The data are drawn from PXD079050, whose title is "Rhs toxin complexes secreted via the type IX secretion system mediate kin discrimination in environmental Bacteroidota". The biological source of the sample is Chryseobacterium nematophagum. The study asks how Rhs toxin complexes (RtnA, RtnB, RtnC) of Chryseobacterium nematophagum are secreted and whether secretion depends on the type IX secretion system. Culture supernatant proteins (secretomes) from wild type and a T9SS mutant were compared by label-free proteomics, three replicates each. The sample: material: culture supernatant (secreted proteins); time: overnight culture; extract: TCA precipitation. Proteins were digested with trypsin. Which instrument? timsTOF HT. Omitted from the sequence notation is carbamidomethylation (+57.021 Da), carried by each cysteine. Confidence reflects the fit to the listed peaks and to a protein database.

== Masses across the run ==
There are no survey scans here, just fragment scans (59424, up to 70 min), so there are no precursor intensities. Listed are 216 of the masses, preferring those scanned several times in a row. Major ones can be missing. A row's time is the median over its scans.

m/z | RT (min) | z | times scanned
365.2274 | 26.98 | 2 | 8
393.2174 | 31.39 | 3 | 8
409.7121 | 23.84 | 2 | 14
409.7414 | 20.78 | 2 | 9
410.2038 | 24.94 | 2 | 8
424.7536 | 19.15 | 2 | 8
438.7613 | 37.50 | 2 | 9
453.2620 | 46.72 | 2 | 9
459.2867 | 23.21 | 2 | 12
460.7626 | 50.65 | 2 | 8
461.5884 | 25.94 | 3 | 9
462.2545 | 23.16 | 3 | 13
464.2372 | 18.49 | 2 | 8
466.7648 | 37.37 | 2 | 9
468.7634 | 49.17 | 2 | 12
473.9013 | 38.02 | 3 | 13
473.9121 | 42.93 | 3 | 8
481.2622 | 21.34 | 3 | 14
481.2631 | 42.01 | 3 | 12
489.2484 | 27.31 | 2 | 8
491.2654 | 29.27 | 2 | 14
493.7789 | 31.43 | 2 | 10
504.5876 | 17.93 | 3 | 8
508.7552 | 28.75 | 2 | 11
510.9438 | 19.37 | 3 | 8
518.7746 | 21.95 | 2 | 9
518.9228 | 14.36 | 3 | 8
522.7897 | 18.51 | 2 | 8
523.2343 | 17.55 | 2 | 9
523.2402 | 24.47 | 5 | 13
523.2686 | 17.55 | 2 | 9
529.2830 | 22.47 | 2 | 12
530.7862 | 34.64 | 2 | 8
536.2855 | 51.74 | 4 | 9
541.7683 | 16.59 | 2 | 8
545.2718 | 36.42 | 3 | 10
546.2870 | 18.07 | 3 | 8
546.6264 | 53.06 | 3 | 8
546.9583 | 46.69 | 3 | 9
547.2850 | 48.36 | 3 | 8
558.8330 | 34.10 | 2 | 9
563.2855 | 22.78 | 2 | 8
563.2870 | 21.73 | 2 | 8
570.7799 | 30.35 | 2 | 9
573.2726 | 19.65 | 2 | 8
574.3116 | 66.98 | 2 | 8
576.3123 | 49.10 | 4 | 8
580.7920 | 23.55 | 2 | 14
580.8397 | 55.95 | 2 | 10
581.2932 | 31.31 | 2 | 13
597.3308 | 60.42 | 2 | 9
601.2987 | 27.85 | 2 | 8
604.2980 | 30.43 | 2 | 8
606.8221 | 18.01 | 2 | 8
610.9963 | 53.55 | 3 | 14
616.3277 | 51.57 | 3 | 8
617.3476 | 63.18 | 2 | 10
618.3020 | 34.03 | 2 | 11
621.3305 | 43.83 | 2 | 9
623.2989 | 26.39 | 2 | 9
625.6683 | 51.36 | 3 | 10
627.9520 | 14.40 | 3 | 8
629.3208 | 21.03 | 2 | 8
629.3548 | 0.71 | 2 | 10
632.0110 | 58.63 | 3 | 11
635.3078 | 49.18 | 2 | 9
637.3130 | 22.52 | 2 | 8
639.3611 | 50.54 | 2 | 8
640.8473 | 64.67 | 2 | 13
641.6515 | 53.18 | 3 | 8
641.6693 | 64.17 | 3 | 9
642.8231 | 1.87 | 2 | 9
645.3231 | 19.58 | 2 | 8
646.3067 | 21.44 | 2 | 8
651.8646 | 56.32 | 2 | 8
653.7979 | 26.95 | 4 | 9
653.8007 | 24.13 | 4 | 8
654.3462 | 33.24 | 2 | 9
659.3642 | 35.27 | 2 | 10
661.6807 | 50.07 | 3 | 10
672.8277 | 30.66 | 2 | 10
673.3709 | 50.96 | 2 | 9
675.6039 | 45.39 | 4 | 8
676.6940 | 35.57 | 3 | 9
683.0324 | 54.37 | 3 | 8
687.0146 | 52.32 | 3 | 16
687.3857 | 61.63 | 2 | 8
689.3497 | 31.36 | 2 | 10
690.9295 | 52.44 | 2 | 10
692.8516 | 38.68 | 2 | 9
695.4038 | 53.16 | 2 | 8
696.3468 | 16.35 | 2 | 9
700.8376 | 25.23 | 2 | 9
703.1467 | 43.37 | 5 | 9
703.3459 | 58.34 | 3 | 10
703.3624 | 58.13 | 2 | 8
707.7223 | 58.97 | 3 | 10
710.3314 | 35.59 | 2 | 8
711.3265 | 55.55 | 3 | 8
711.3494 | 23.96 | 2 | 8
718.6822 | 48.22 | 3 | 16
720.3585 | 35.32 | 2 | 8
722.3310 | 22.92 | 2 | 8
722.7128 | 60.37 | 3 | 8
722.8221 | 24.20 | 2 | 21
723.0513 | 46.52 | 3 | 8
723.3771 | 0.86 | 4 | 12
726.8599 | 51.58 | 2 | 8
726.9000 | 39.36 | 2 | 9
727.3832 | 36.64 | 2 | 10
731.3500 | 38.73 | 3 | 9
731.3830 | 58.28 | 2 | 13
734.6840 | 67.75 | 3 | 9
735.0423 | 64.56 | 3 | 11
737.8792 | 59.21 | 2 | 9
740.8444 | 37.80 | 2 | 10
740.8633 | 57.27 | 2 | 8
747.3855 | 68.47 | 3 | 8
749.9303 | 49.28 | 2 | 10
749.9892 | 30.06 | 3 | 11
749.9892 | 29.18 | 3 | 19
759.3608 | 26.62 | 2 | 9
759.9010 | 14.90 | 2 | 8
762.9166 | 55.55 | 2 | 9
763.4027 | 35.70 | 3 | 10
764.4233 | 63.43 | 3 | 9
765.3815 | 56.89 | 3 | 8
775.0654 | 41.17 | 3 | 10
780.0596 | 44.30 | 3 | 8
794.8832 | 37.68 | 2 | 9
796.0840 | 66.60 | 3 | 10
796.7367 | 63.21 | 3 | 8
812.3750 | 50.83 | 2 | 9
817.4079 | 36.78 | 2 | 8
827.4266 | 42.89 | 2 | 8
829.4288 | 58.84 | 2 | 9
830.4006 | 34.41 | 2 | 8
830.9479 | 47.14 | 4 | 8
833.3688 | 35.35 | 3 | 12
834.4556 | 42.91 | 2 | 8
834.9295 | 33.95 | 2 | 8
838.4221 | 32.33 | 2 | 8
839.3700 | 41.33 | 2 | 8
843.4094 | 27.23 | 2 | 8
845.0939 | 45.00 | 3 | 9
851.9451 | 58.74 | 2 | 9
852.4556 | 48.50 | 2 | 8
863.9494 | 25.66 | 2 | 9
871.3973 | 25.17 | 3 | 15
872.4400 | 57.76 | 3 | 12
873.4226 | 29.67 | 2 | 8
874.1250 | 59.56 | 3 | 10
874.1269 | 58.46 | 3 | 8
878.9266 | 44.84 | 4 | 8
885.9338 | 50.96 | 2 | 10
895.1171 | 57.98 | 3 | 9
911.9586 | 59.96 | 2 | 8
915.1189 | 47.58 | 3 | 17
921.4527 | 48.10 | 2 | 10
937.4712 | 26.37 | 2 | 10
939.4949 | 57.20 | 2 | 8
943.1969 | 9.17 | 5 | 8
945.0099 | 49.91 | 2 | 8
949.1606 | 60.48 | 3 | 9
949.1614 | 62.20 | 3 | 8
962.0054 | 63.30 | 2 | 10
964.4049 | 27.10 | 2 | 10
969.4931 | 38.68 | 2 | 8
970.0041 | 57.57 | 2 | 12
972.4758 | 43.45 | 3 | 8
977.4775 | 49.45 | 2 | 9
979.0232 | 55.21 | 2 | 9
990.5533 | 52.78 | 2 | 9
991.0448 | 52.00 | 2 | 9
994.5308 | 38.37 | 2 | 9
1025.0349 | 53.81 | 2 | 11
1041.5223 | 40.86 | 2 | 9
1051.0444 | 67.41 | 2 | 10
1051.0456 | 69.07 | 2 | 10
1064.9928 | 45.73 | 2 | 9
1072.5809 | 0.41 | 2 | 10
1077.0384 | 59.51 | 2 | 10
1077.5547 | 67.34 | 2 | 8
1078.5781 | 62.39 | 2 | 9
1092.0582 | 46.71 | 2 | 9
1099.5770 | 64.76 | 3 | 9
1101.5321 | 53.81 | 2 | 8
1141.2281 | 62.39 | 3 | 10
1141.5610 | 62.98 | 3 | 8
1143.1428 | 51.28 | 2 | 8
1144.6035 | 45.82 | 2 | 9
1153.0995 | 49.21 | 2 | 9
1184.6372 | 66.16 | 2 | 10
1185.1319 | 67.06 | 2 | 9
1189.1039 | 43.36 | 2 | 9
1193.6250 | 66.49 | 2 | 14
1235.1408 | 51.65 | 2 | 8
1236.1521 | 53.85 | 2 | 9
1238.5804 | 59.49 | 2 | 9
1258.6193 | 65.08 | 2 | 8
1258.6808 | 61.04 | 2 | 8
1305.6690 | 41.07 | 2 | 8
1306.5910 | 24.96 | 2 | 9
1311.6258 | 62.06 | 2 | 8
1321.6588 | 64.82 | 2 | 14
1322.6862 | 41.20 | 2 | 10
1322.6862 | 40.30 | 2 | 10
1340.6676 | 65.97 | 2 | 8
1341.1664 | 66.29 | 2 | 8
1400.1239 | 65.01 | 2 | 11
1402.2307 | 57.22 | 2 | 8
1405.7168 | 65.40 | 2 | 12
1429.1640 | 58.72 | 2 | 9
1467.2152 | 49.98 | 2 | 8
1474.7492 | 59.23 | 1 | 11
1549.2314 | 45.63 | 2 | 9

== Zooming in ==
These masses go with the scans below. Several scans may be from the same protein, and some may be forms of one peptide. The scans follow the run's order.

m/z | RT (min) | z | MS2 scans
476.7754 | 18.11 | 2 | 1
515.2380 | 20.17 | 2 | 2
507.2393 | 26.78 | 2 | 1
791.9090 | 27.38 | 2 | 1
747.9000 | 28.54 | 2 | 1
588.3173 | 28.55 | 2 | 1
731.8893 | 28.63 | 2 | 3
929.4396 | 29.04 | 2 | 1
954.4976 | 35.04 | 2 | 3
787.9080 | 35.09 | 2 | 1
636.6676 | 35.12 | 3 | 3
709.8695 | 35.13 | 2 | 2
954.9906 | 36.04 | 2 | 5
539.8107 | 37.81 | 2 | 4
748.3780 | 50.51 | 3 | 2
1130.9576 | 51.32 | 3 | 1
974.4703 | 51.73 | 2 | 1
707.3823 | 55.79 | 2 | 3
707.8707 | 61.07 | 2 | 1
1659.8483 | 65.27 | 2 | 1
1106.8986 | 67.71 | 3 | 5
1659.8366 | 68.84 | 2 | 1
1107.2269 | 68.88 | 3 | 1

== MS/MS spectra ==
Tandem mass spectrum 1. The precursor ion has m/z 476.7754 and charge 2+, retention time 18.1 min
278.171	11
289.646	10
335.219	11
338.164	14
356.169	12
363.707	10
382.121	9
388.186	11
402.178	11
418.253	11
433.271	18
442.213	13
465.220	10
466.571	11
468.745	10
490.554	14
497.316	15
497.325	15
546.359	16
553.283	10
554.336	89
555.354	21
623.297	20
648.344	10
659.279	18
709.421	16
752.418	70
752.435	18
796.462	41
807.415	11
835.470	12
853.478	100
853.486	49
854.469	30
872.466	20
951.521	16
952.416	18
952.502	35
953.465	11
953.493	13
Annotated peaks:
433.271: y4
546.359: y5 +L
709.421: y6 +Y
796.462: y7 +S
853.478: y8 +G
835.470: y8-H2O
Best match: VGSYLGTKK
Confidence in the match: probable
Source protein: Porin (D1632_09440, A0A3M7LCQ2)

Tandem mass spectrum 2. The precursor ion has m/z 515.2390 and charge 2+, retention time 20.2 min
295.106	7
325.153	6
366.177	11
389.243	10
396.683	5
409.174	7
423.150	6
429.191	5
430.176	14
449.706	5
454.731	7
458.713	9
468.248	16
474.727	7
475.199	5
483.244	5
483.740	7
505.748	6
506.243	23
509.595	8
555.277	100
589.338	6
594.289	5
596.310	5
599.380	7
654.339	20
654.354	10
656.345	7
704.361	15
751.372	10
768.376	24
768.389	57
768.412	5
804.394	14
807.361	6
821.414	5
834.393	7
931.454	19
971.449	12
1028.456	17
Annotated peaks:
468.248: y4
555.277: y5 +S
654.339: y6 +V
768.389: y7 +N
475.199: b5
751.372: y7-NH3
449.706: y8-NH3++
409.174: int. SSFS
Best match: GGM[+15.9949]NVSSFSK
Confidence in the match: probable
Source protein: PorT family protein (D1632_11100, A0A3M7LDX3)

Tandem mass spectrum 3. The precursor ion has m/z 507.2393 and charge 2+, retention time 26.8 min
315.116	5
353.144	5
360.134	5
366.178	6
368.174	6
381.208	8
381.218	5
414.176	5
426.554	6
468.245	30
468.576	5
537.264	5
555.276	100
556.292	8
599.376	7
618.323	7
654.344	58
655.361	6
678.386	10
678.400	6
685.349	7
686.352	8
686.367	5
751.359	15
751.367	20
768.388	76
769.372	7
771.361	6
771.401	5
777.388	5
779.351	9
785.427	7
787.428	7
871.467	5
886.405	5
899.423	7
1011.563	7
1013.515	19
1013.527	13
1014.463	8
Relative to scan 2, the neutral mass is about 16.00 Da lighter. Recurring here: scan 2's y4, y5, y6 and y7.
Annotated peaks:
468.245: y4
555.276: y5 +S
654.344: y6 +V
768.388: y7 +N
899.423: y8 +M
360.134: b4
537.264: y5-H2O
751.359: y7-NH3
Best match: GGMNVSSFSK
Confidence in the match: secure
Source protein: PorT family protein (D1632_11100, A0A3M7LDX3)

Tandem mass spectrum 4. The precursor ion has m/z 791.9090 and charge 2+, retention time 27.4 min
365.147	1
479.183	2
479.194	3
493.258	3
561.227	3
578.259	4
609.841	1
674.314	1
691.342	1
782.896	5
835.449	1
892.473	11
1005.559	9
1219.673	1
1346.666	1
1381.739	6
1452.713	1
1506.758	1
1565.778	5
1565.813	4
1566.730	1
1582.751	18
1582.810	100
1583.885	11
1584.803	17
Annotated peaks:
493.258: y5
835.449: y8 +N[+0.9840]KV
892.473: y9 +G
1005.559: y10 +L
609.841: y12++ +NV
1381.739: y13 +Y
365.147: b3 +SNY
479.183: b4 +N
578.259: b5 +V
691.342: b6 +L
561.227: b5-NH3
674.314: b6-NH3
782.896: prec-H2O++
1582.810: prec
Best match: SNYNVLGN[+0.9840]KVSASTK
Confidence in the match: probable
Source protein: PorT family protein (D1632_11100, A0A3M7LDX3)

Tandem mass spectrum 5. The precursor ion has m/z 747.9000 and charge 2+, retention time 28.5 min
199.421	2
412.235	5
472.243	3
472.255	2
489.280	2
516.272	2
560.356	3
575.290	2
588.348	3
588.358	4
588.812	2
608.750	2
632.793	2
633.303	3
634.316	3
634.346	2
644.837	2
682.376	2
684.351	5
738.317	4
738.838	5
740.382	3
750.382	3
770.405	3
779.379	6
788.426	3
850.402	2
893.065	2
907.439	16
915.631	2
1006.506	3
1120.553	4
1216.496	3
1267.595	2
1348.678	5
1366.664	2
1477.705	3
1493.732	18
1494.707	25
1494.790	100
Annotated peaks:
412.235: y3 +HQK
575.290: y4 +Y
779.379: y6 +GF
907.439: y8 +GA
1006.506: y9 +V
1120.553: y10 +N
634.316: y11++ +F
1366.664: y12 +V
489.280: b4
588.348: b5 +V
1348.678: b12
472.255: b4-NH3
560.356: a5
Best match: KVFNVGAGFYHQK
Confidence in the match: secure
Source protein: Porin (D1632_09440, A0A3M7LCQ2)

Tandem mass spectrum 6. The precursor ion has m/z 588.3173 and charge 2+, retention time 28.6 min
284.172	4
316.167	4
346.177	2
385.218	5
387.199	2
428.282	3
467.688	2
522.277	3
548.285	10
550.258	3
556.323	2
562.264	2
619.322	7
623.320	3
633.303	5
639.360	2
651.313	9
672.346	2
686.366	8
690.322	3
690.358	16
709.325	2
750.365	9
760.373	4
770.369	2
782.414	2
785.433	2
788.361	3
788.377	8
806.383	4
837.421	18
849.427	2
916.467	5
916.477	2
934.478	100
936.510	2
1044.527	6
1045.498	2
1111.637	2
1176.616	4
Annotated peaks:
284.172: y2 +HK
385.218: y3 +T
548.285: y4 +Y
619.322: y5 +A
690.358: y6 +A
837.421: y7 +F
934.478: y8 +P
672.346: y6-H2O
916.467: y8-H2O
1044.527: y9-H2O
1045.498: y9-NH3
316.167: int. PFA
651.313: int. PFAAYT
Best match: IQPFAAYTHK
Confidence in the match: secure
Source protein: Porin (D1632_09440, A0A3M7LCQ2)

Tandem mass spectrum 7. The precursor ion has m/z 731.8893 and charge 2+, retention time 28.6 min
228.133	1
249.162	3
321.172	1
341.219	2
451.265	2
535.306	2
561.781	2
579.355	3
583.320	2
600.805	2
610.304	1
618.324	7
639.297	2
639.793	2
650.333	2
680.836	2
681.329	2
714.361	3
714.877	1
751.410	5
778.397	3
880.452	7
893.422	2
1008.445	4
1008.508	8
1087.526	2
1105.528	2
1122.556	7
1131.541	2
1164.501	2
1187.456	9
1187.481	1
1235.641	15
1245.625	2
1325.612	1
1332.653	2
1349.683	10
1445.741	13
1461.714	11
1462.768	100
Annotated peaks:
451.265: y3 +YIR
579.355: y4 +K
751.410: y6 +GD
880.452: y7 +E
1008.508: y8 +Q
1122.556: y9 +N
561.781: y9++
1235.641: y10 +L
618.324: y10++
1349.683: y11 +N
228.133: b2 +LN
341.219: b3 +L
583.320: b5 +NQ
1105.528: y9-NH3
1332.653: y11-NH3
1462.768: prec
Best match: LNLNQEGDKYIR
Confidence in the match: secure
Source protein: Porin (D1632_09440, A0A3M7LCQ2)

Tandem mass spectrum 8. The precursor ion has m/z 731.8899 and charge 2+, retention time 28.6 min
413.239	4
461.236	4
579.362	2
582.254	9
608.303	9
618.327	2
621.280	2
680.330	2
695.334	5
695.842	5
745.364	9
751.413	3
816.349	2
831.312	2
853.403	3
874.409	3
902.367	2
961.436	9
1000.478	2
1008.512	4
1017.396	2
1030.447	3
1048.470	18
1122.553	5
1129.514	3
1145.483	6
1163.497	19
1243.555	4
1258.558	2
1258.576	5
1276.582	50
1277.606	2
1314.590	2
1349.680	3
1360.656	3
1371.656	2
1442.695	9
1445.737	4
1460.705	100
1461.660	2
The same precursor as scan 7 and at about the same time. The peaks in common include that scan's y4, y6, y8, y9, y10++ and y11.
Annotated peaks:
579.362: y4
751.413: y6 +GD
1008.512: y8 +QE
1122.553: y9 +N
618.327: y10++ +L
1349.680: y11 +N
695.334: b6-NH3
Best match: LNLNQEGDKYIR
Confidence in the match: probable
Source protein: Porin (D1632_09440, A0A3M7LCQ2)
Probable co-eluting peptide: ALLDSSEHFENAK/2 at m/z 730.86, with b4 413.239, y4 461.236, y5 608.303, y6 745.364, b8 853.403, y7 874.409, y8 961.436, b9 1000.478, y9 1048.470, b10 1129.514, y10 1163.497, b11 1243.555, y11 1276.582, b12 1314.590

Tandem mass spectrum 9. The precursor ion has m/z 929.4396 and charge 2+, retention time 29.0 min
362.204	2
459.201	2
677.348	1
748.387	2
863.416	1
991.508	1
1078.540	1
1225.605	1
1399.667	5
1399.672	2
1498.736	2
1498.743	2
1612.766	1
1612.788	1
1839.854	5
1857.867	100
Relative to scan 3, this peptide measures about 844.40 Da heavier. Shifted by that mass: scan 3's y5 to 1399.672 (y13 here), y6 to 1498.736 (y14 here), y7 to 1612.788 (y15 here).
Annotated peaks:
362.204: y3 +SQK
677.348: y6 +TVD
748.387: y7 +A
863.416: y8 +D
991.508: y9 +K
1078.540: y10 +S
1225.605: y11 +F
1399.672: y13 +SS
1498.736: y14 +V
1612.788: y15 +N
459.201: b5
1857.867: prec
Best match: GGMNVSSFSKDATVDSQK
Confidence in the match: probable
Source protein: PorT family protein (D1632_11100, A0A3M7LDX3)

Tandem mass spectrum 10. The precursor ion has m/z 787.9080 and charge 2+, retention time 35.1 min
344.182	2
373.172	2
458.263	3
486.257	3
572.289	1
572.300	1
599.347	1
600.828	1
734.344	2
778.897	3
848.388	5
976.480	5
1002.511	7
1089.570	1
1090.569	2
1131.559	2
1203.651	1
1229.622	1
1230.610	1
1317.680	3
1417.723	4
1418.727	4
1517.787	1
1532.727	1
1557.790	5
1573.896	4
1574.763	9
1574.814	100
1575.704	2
Annotated peaks:
734.344: y7
848.388: y8 +N
976.480: y9 +K
1089.570: y10 +I
1317.680: y12 +DI
1418.727: y13 +T
1517.787: y14 +V
373.172: b4
486.257: b5 +I
599.347: b6 +I
458.263: a5
1574.814: prec
Best match: GVTDIIKNNSGDSVR
Confidence in the match: secure
Source protein: PorT family protein (D1632_11100, A0A3M7LDX3)

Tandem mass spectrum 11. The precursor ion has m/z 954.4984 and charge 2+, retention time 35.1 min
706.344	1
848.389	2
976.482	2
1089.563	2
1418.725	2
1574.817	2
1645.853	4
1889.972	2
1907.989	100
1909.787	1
Compared with scan 10, the neutral mass is about 333.18 Da heavier. Recurring here: scan 10's y8, y9, y10 and y13. Shifted by that mass: that scan's b4 to 706.344 (b7 here).
Annotated peaks:
848.389: y8
976.482: y9 +K
1089.563: y10 +I
1418.725: y13 +TDI
1574.817: y15 +GV
1645.853: y16 +A
706.344: b7
1907.989: prec
Best match: YVAGVTDIIKNNSGDSVR
Confidence in the match: probable
Source protein: PorT family protein (D1632_11100, A0A3M7LDX3)

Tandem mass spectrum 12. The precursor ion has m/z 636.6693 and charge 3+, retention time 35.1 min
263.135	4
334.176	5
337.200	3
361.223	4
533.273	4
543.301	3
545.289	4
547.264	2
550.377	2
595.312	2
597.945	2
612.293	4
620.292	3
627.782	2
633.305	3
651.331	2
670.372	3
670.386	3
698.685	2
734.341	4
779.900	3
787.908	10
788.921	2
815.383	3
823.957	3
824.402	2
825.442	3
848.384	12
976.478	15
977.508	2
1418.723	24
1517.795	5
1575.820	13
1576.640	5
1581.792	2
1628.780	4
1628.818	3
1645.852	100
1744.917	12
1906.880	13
Same neutral mass as scan 11, in a different charge state and at about the same time. Shared peaks include scan 11's y8, y9, y13 and y16.
Annotated peaks:
361.223: y3 +SVR
533.273: y5 +GD
620.292: y6 +S
734.341: y7 +N
848.384: y8 +N
976.478: y9 +K
545.289: y10++ +I
1418.723: y13 +TDI
1517.795: y14 +V
787.908: y15++ +G
1645.852: y16 +A
1744.917: y17 +V
263.135: b2 +YV
334.176: b3 +A
1628.818: y16-NH3
Best match: YVAGVTDIIKNNSGDSVR
Confidence in the match: secure
Source protein: PorT family protein (D1632_11100, A0A3M7LDX3)

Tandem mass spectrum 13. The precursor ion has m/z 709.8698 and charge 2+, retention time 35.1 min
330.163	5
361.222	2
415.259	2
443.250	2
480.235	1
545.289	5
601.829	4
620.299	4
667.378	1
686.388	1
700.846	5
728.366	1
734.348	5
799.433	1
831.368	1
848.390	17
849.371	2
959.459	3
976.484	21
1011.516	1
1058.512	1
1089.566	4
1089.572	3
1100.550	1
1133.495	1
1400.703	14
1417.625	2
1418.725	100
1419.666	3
Compared with scan 10, this peptide measures about 156.08 Da lighter. Shared peaks include scan 10's y7, y8, y9 and y10.
Annotated peaks:
361.222: y3 +SVR
620.299: y6 +SGD
734.348: y7 +N
848.390: y8 +N
976.484: y9 +K
1089.566: y10 +I
545.289: y10++
601.829: y11++ +I
330.163: b3 +TDI
443.250: b4 +I
799.433: b7 +KNN
1058.512: b10 +SGD
831.368: y8-NH3
959.459: y9-NH3
480.235: y9-NH3++
667.378: b6-H2O
415.259: a4
1418.725: prec
Best match: TDIIKNNSGDSVR
Confidence in the match: secure
Source protein: PorT family protein (D1632_11100, A0A3M7LDX3)

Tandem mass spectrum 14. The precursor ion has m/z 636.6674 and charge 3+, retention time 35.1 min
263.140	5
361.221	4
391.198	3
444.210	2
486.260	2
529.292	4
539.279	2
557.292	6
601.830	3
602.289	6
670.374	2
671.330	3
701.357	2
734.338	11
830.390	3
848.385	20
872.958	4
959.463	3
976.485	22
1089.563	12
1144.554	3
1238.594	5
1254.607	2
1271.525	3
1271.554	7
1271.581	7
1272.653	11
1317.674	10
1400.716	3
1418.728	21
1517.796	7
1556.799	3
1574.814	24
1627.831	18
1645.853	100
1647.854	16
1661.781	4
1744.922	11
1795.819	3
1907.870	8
The same neutral mass as scan 11, at another charge and at about the same time. Shared peaks include that scan's y8, y9, y10, y13, y15 and y16.
Annotated peaks:
361.221: y3 +SVR
734.338: y7
848.385: y8 +N
976.485: y9 +K
1089.563: y10 +I
601.830: y11++ +I
1317.674: y12 +D
1418.728: y13 +T
1517.796: y14 +V
1574.814: y15 +G
1645.853: y16 +A
1744.922: y17 +V
872.958: y17++
263.140: b2 +YV
391.198: b4 +AG
602.289: y6-H2O
959.463: y9-NH3
1400.716: y13-H2O
701.357: y13-NH3++
1556.799: y15-H2O
1627.831: y16-H2O
Best match: YVAGVTDIIKNNSGDSVR
Confidence in the match: secure
Source protein: PorT family protein (D1632_11100, A0A3M7LDX3)

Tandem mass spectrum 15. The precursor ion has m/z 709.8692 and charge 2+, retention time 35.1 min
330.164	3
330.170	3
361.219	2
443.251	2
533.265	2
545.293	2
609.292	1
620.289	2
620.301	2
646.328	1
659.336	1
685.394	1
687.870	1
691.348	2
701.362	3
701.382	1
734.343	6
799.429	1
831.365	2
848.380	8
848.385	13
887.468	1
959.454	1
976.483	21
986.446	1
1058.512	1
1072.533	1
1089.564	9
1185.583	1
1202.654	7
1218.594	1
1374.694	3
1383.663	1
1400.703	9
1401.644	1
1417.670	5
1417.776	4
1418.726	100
Same precursor as scan 13 and at about the same time. Recurring here: that scan's b10, y3, y6, y7, y8, y9, y10 and y10++.
Annotated peaks:
361.219: y3 +SVR
533.265: y5 +GD
620.301: y6 +S
734.343: y7 +N
848.385: y8 +N
976.483: y9 +K
1089.564: y10 +I
545.293: y10++
1202.654: y11 +I
659.336: y12++ +D
330.164: b3 +TDI
443.251: b4 +I
685.394: b6 +KN
799.429: b7 +N
1058.512: b10 +SGD
831.365: y8-NH3
959.454: y9-NH3
1072.533: y10-NH3
701.362: prec-NH3++
1418.726: prec
Best match: TDIIKNNSGDSVR
Confidence in the match: secure
Source protein: PorT family protein (D1632_11100, A0A3M7LDX3)

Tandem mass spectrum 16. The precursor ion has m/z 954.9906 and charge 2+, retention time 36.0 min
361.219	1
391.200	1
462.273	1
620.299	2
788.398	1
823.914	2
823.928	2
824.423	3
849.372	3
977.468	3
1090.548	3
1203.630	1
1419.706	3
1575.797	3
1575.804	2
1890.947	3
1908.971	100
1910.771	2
Annotated peaks:
361.219: y3 +SVR
620.299: y6 +SGD
849.372: y8 +NN[+0.9840]
977.468: y9 +K
1090.548: y10 +I
1203.630: y11 +I
1419.706: y13 +TD
1575.797: y15 +GV
788.398: y15++
823.914: y16++ +A
391.200: b4
1908.971: prec
Best match: YVAGVTDIIKNN[+0.9840]SGDSVR
Confidence in the match: uncertain
Competing matches: YVAGVTDIIKN[+0.9840]NSGDSVR (uncertain)
Source protein: PorT family protein (D1632_11100, A0A3M7LDX3)

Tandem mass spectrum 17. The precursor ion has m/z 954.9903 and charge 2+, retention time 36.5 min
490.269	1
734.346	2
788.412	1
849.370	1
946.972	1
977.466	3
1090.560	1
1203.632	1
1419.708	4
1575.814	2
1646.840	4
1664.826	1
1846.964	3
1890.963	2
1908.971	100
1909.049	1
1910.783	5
Against scan 12, this peptide measures about 0.98 Da heavier. The peaks in common include scan 12's y7. Moved by the same mass, divided by the ion's charge: that scan's y8 to 849.370, y9 to 977.466, y13 to 1419.708, y15++ to 788.412, y16 to 1646.840.
Annotated peaks:
734.346: y7
849.370: y8 +N[+0.9840]
977.466: y9 +K
1090.560: y10 +I
1203.632: y11 +I
1419.708: y13 +TD
1575.814: y15 +GV
788.412: y15++
1646.840: y16 +A
490.269: b5
1908.971: prec
Best match: YVAGVTDIIKN[+0.9840]NSGDSVR
Confidence in the match: probable
Source protein: PorT family protein (D1632_11100, A0A3M7LDX3)

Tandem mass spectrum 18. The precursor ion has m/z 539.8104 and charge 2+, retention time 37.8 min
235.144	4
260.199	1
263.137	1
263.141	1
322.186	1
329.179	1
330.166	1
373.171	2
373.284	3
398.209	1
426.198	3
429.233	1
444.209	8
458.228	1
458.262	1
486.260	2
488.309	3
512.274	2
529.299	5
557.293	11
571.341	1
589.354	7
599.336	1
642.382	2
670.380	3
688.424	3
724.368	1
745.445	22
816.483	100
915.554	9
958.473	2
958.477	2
Against scan 14, this peptide measures about 829.37 Da lighter. Recurring here: that scan's b2. Moved by the same mass: that scan's y12 to 488.309 (y4 here), y13 to 589.354 (y5 here), y14 to 688.424 (y6 here), y15 to 745.445 (y7 here), y16 to 816.483 (y8 here).
Annotated peaks:
260.199: y2 +IK
373.284: y3 +I
488.309: y4 +D
589.354: y5 +T
688.424: y6 +V
745.445: y7 +G
816.483: y8 +A
915.554: y9 +V
263.137: b2 +YV
571.341: y5-H2O
235.144: a2
330.166: int. TDI
373.171: int. GVTD
429.233: int. VTDI
Best match: YVAGVTDIIK
Confidence in the match: secure
Source protein: PorT family protein (D1632_11100, A0A3M7LDX3)

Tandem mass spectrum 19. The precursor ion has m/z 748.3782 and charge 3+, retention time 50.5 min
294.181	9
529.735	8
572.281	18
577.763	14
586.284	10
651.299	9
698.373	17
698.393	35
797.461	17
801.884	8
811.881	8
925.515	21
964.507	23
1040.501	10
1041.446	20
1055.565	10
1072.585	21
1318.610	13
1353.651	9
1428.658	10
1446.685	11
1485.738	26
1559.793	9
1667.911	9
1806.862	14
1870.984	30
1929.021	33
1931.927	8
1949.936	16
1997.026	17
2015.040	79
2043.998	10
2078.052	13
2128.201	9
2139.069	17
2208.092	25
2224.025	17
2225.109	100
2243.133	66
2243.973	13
Annotated peaks:
294.181: y2 +KF
698.393: y6
797.461: y7 +V
925.515: y8 +Q
1072.585: y9 +F
1870.984: y16
964.507: y17++ +G
2015.040: y18 +S
529.735: b10++
586.284: b11++ +L
1318.610: b12 +F
1446.685: b13 +Q
801.884: b15++ +VG
1949.936: b18 +LAY
2078.052: b19 +K
1055.565: y9-NH3
1997.026: y18-H2O
1041.446: b10-NH3
577.763: b11-NH3++
651.299: b12-NH3++
1428.658: b13-H2O
1931.927: b18-H2O
2243.133: prec
Best match: NNSGDSVRNNLFQVGLAYKF
Confidence in the match: secure
Source protein: PorT family protein (D1632_11100, A0A3M7LDX3)

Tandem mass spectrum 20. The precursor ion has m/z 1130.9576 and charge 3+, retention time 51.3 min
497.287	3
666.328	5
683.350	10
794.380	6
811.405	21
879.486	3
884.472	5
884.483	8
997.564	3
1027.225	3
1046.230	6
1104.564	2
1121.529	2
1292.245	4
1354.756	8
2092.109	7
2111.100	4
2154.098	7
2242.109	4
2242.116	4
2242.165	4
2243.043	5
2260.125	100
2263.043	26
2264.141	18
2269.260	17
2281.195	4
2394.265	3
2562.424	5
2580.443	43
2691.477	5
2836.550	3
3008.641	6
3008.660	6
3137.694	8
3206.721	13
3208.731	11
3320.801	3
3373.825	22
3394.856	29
Annotated peaks:
884.483: y8
997.564: y9 +L
2269.260: y22
2580.443: y25 +PTI
1354.756: y26++ +Q
2836.550: y27 +Q
3206.721: y32
683.350: b8
811.405: b9 +Q
2111.100: b22
2281.195: b24 +GL
2394.265: b25 +L
2691.477: b28 +LPS
2562.424: y25-H2O
666.328: b8-NH3
794.380: b9-NH3
2264.141: b24-NH3
Best match: AIAGAGNQQPTIGTGNIIYAQAGLLLPSQAEKPK
Confidence in the match: probable
Source protein: Porin (D1632_09440, A0A3M7LCQ2)

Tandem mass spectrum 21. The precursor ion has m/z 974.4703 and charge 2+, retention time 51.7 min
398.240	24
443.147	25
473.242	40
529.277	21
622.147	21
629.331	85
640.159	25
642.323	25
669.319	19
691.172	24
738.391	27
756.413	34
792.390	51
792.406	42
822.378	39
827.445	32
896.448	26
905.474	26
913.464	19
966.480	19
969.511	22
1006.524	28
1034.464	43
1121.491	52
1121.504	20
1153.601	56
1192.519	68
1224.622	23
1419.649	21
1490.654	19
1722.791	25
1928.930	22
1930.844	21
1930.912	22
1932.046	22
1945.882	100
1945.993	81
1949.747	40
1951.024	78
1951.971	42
Annotated peaks:
822.378: y7
1034.464: y9 +PD
1121.491: y10 +S
1192.519: y11 +A
1419.649: y13 +NI
398.240: b4
529.277: b5 +M
756.413: b7 +NI
827.445: b8 +A
738.391: b7-H2O
896.448: b9-H2O
Best match: NIGIMNIASPDPNFMGEK
Confidence in the match: probable
Source protein: Porin (D1632_09440, A0A3M7LCQ2)

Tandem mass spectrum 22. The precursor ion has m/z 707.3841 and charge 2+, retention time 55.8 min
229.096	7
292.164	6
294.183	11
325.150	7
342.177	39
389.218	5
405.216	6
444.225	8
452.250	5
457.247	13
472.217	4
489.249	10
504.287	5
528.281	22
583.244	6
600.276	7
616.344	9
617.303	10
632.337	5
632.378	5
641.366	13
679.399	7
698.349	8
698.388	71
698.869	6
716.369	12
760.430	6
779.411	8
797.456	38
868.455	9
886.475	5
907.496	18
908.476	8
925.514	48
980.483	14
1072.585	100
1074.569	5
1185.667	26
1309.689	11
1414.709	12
Against scan 19, the neutral mass is about 829.36 Da lighter. The peaks in common include that scan's y2, y6, y7, y8 and y9. Moved by the same mass: scan 19's b12 to 489.249 (b4 here), y18 to 1185.667 (y10 here).
Annotated peaks:
294.183: y2 +KF
457.247: y3 +Y
528.281: y4 +A
641.366: y5 +L
698.388: y6 +G
797.456: y7 +V
925.514: y8 +Q
1072.585: y9 +F
1185.667: y10 +L
229.096: b2 +NN
342.177: b3 +L
489.249: b4 +F
617.303: b5 +Q
716.369: b6 +V
886.475: b8 +GL
325.150: b3-NH3
472.217: b4-NH3
600.276: b5-NH3
698.869: prec-NH3++
292.164: int. YK
389.218: int. LFQ
405.216: int. GLAY
Best match: NNLFQVGLAYKF
Confidence in the match: secure
Source protein: PorT family protein (D1632_11100, A0A3M7LDX3)

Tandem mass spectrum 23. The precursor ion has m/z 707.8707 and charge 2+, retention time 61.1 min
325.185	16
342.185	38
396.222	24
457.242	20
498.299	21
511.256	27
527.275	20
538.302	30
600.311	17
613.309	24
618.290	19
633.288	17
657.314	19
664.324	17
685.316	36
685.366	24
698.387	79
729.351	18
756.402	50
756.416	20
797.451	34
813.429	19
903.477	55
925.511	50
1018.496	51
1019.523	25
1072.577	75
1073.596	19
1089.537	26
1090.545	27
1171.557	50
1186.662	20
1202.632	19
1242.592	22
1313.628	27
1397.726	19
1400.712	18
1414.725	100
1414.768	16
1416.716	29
Relative to scan 22, this peptide measures about 0.97 Da heavier. The peaks in common include scan 22's y3, y6, y7, y8 and y9. Moved by the same mass: scan 22's b5 to 618.290.
Annotated peaks:
457.242: y3 +YKF
698.387: y6 +GLA
797.451: y7 +V
925.511: y8 +Q
1072.577: y9 +F
618.290: b5
511.256: y4-NH3
1414.725: prec
Best match: NN[+0.9840]LFQVGLAYKF
Confidence in the match: uncertain
Competing matches: N[+0.9840]NLFQVGLAYKF (outside chance)
Source protein: PorT family protein (D1632_11100, A0A3M7LDX3), if the peptide is right

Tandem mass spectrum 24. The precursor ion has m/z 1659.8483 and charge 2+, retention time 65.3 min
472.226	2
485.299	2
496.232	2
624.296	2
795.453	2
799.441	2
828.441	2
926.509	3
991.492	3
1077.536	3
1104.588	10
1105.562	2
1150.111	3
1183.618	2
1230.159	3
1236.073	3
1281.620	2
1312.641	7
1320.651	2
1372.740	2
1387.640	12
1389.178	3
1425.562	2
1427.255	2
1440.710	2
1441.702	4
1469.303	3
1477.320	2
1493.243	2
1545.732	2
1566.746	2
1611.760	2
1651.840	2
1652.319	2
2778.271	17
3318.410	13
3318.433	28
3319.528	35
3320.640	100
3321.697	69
Annotated peaks:
496.232: y4
624.296: y5 +Q
1312.641: y11
1440.710: y12 +Q
991.492: b10
1104.588: b11 +I
1183.618: b12-H2O
Best match: IGFNAGVFANIPVASSFSVQPEVLYSQYGEK
Confidence in the match: uncertain
Source protein: PorT family protein (D1632_11100, A0A3M7LDX3), if the peptide is right

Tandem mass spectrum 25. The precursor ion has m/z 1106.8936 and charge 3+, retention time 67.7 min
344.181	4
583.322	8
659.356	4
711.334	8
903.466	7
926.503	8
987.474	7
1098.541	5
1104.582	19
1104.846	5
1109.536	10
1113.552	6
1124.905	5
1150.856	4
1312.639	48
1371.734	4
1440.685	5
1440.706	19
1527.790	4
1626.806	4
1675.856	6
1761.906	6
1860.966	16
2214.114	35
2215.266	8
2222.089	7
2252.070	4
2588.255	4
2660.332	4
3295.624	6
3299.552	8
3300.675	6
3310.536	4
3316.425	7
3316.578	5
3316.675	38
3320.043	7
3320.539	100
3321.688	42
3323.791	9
Annotated peaks:
711.334: y6
987.474: y8 +LY
1312.639: y11 +PEV
1440.706: y12 +Q
1626.806: y14 +SV
2660.332: y24
659.356: b7
1104.582: b11
1371.734: b14 +PVA
1527.790: b16-H2O
1675.856: b17-NH3
1761.906: b18-H2O
1860.966: b19-H2O
Best match: IGFNAGVFANIPVASSFSVQPEVLYSQYGEK
Confidence in the match: probable
Source protein: PorT family protein (D1632_11100, A0A3M7LDX3)

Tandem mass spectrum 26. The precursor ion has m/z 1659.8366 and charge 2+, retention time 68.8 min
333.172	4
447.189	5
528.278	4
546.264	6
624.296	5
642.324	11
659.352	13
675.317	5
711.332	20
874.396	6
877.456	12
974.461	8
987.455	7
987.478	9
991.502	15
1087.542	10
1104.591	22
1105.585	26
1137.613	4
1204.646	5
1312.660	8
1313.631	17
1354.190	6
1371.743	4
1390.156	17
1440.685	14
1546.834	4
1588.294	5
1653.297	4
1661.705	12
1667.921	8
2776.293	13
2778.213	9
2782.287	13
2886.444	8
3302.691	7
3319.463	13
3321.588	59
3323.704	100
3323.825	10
Same neutral mass as scan 25, in a different charge state. The peaks in common include scan 25's b7, b11, b14, y6, y8, y11 and y12.
Annotated peaks:
333.172: y3 +GEK
624.296: y5 +QY
711.332: y6 +S
874.396: y7 +Y
987.478: y8 +L
1312.660: y11 +PEV
1440.685: y12 +Q
974.461: y17++
659.352: b7
877.456: b9 +FA
991.502: b10 +N
1104.591: b11 +I
1371.743: b14 +PVA
642.324: b7-NH3
1105.585: b11 M+1
Best match: IGFNAGVFANIPVASSFSVQPEVLYSQYGEK
Confidence in the match: probable
Source protein: PorT family protein (D1632_11100, A0A3M7LDX3)

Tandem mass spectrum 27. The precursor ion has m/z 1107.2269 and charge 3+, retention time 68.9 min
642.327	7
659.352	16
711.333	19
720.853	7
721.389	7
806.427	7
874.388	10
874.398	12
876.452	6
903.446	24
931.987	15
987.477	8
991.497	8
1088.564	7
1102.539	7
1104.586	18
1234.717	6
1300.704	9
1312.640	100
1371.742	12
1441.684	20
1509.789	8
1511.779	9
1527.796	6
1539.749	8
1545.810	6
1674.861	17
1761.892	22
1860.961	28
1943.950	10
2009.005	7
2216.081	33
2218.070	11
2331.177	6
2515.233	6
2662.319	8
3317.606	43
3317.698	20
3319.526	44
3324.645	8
Compared with scan 25, the neutral mass is about 1.00 Da heavier. Recurring here: that scan's b7, b11, b14, y6, y8 and y11. Shifted by that mass: that scan's y12 to 1441.684.
Annotated peaks:
711.333: y6
874.398: y7 +Y
987.477: y8 +L
1312.640: y11 +PEV
1441.684: y12 +Q[+0.9840]
2216.081: y20
659.352: b7
806.427: b8 +F
991.497: b10 +AN
1104.586: b11 +I
1300.704: b13 +PV
1371.742: b14 +A
1545.810: b16 +SS
642.327: b7-NH3
1527.796: b16-H2O
1674.861: b17-H2O
1761.892: b18-H2O
1860.961: b19-H2O
Best match: IGFNAGVFANIPVASSFSVQ[+0.9840]PEVLYSQYGEK
Confidence in the match: favoured
Competing matches: IGFNAGVFANIPVASSFSVQPEVLYSQYGEK with an M+1 precursor (outside chance)
Source protein: PorT family protein (D1632_11100, A0A3M7LDX3)

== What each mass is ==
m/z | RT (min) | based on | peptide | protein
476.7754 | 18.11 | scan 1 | VGSYLGTKK | Porin (A0A3M7LCQ2)
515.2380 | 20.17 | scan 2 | GGM[+15.9949]NVSSFSK | PorT family protein (A0A3M7LDX3)
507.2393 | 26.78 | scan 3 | GGMNVSSFSK | PorT family protein (A0A3M7LDX3)
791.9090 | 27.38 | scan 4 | SNYNVLGN[+0.9840]KVSASTK | PorT family protein (A0A3M7LDX3)
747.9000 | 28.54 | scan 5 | KVFNVGAGFYHQK | Porin (A0A3M7LCQ2)
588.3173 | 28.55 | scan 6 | IQPFAAYTHK | Porin (A0A3M7LCQ2)
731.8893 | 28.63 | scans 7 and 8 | LNLNQEGDKYIR | Porin (A0A3M7LCQ2)
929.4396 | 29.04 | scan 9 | GGMNVSSFSKDATVDSQK | PorT family protein (A0A3M7LDX3)
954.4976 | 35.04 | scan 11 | YVAGVTDIIKNNSGDSVR | PorT family protein (A0A3M7LDX3)
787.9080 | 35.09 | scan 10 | GVTDIIKNNSGDSVR | PorT family protein (A0A3M7LDX3)
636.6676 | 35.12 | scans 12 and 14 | YVAGVTDIIKNNSGDSVR | PorT family protein (A0A3M7LDX3)
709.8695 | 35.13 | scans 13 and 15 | TDIIKNNSGDSVR | PorT family protein (A0A3M7LDX3)
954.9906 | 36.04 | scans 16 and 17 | YVAGVTDIIKN[+0.9840]NSGDSVR | PorT family protein (A0A3M7LDX3)
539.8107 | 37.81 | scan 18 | YVAGVTDIIK | PorT family protein (A0A3M7LDX3)
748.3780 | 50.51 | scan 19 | NNSGDSVRNNLFQVGLAYKF | PorT family protein (A0A3M7LDX3)
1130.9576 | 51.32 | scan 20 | AIAGAGNQQPTIGTGNIIYAQAGLLLPSQAEKPK | Porin (A0A3M7LCQ2)
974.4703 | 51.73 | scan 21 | NIGIMNIASPDPNFMGEK | Porin (A0A3M7LCQ2)
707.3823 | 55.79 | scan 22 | NNLFQVGLAYKF | PorT family protein (A0A3M7LDX3)
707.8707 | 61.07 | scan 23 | NN[+0.9840]LFQVGLAYKF (uncertain) | PorT family protein (A0A3M7LDX3), if the peptide is right
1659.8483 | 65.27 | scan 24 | IGFNAGVFANIPVASSFSVQPEVLYSQYGEK (uncertain) | PorT family protein (A0A3M7LDX3), if the peptide is right
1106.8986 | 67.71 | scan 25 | IGFNAGVFANIPVASSFSVQPEVLYSQYGEK | PorT family protein (A0A3M7LDX3)
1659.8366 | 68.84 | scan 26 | IGFNAGVFANIPVASSFSVQPEVLYSQYGEK | PorT family protein (A0A3M7LDX3)
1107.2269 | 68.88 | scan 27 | IGFNAGVFANIPVASSFSVQ[+0.9840]PEVLYSQYGEK (uncertain) | PorT family protein (A0A3M7LDX3)

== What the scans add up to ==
- Scans 1, 5, 6, 7, 8, 20 and 21: 6 peptides of Porin (D1632_09440, A0A3M7LCQ2). These scans cover residues 31-42, 262-282, 338-389 and 392-401 of its 459 residues.
- Scans 2, 3, 4, 9, 10, 11, 12, 13, 14, 15, 16, 17, 18, 19, 22, 25, 26 and 27: 10 peptides of PorT family protein (D1632_11100, A0A3M7LDX3). These scans cover residues 37-54, 57-102 and 181-210 of its 210 residues. Scans 23 and 24 may belong here too.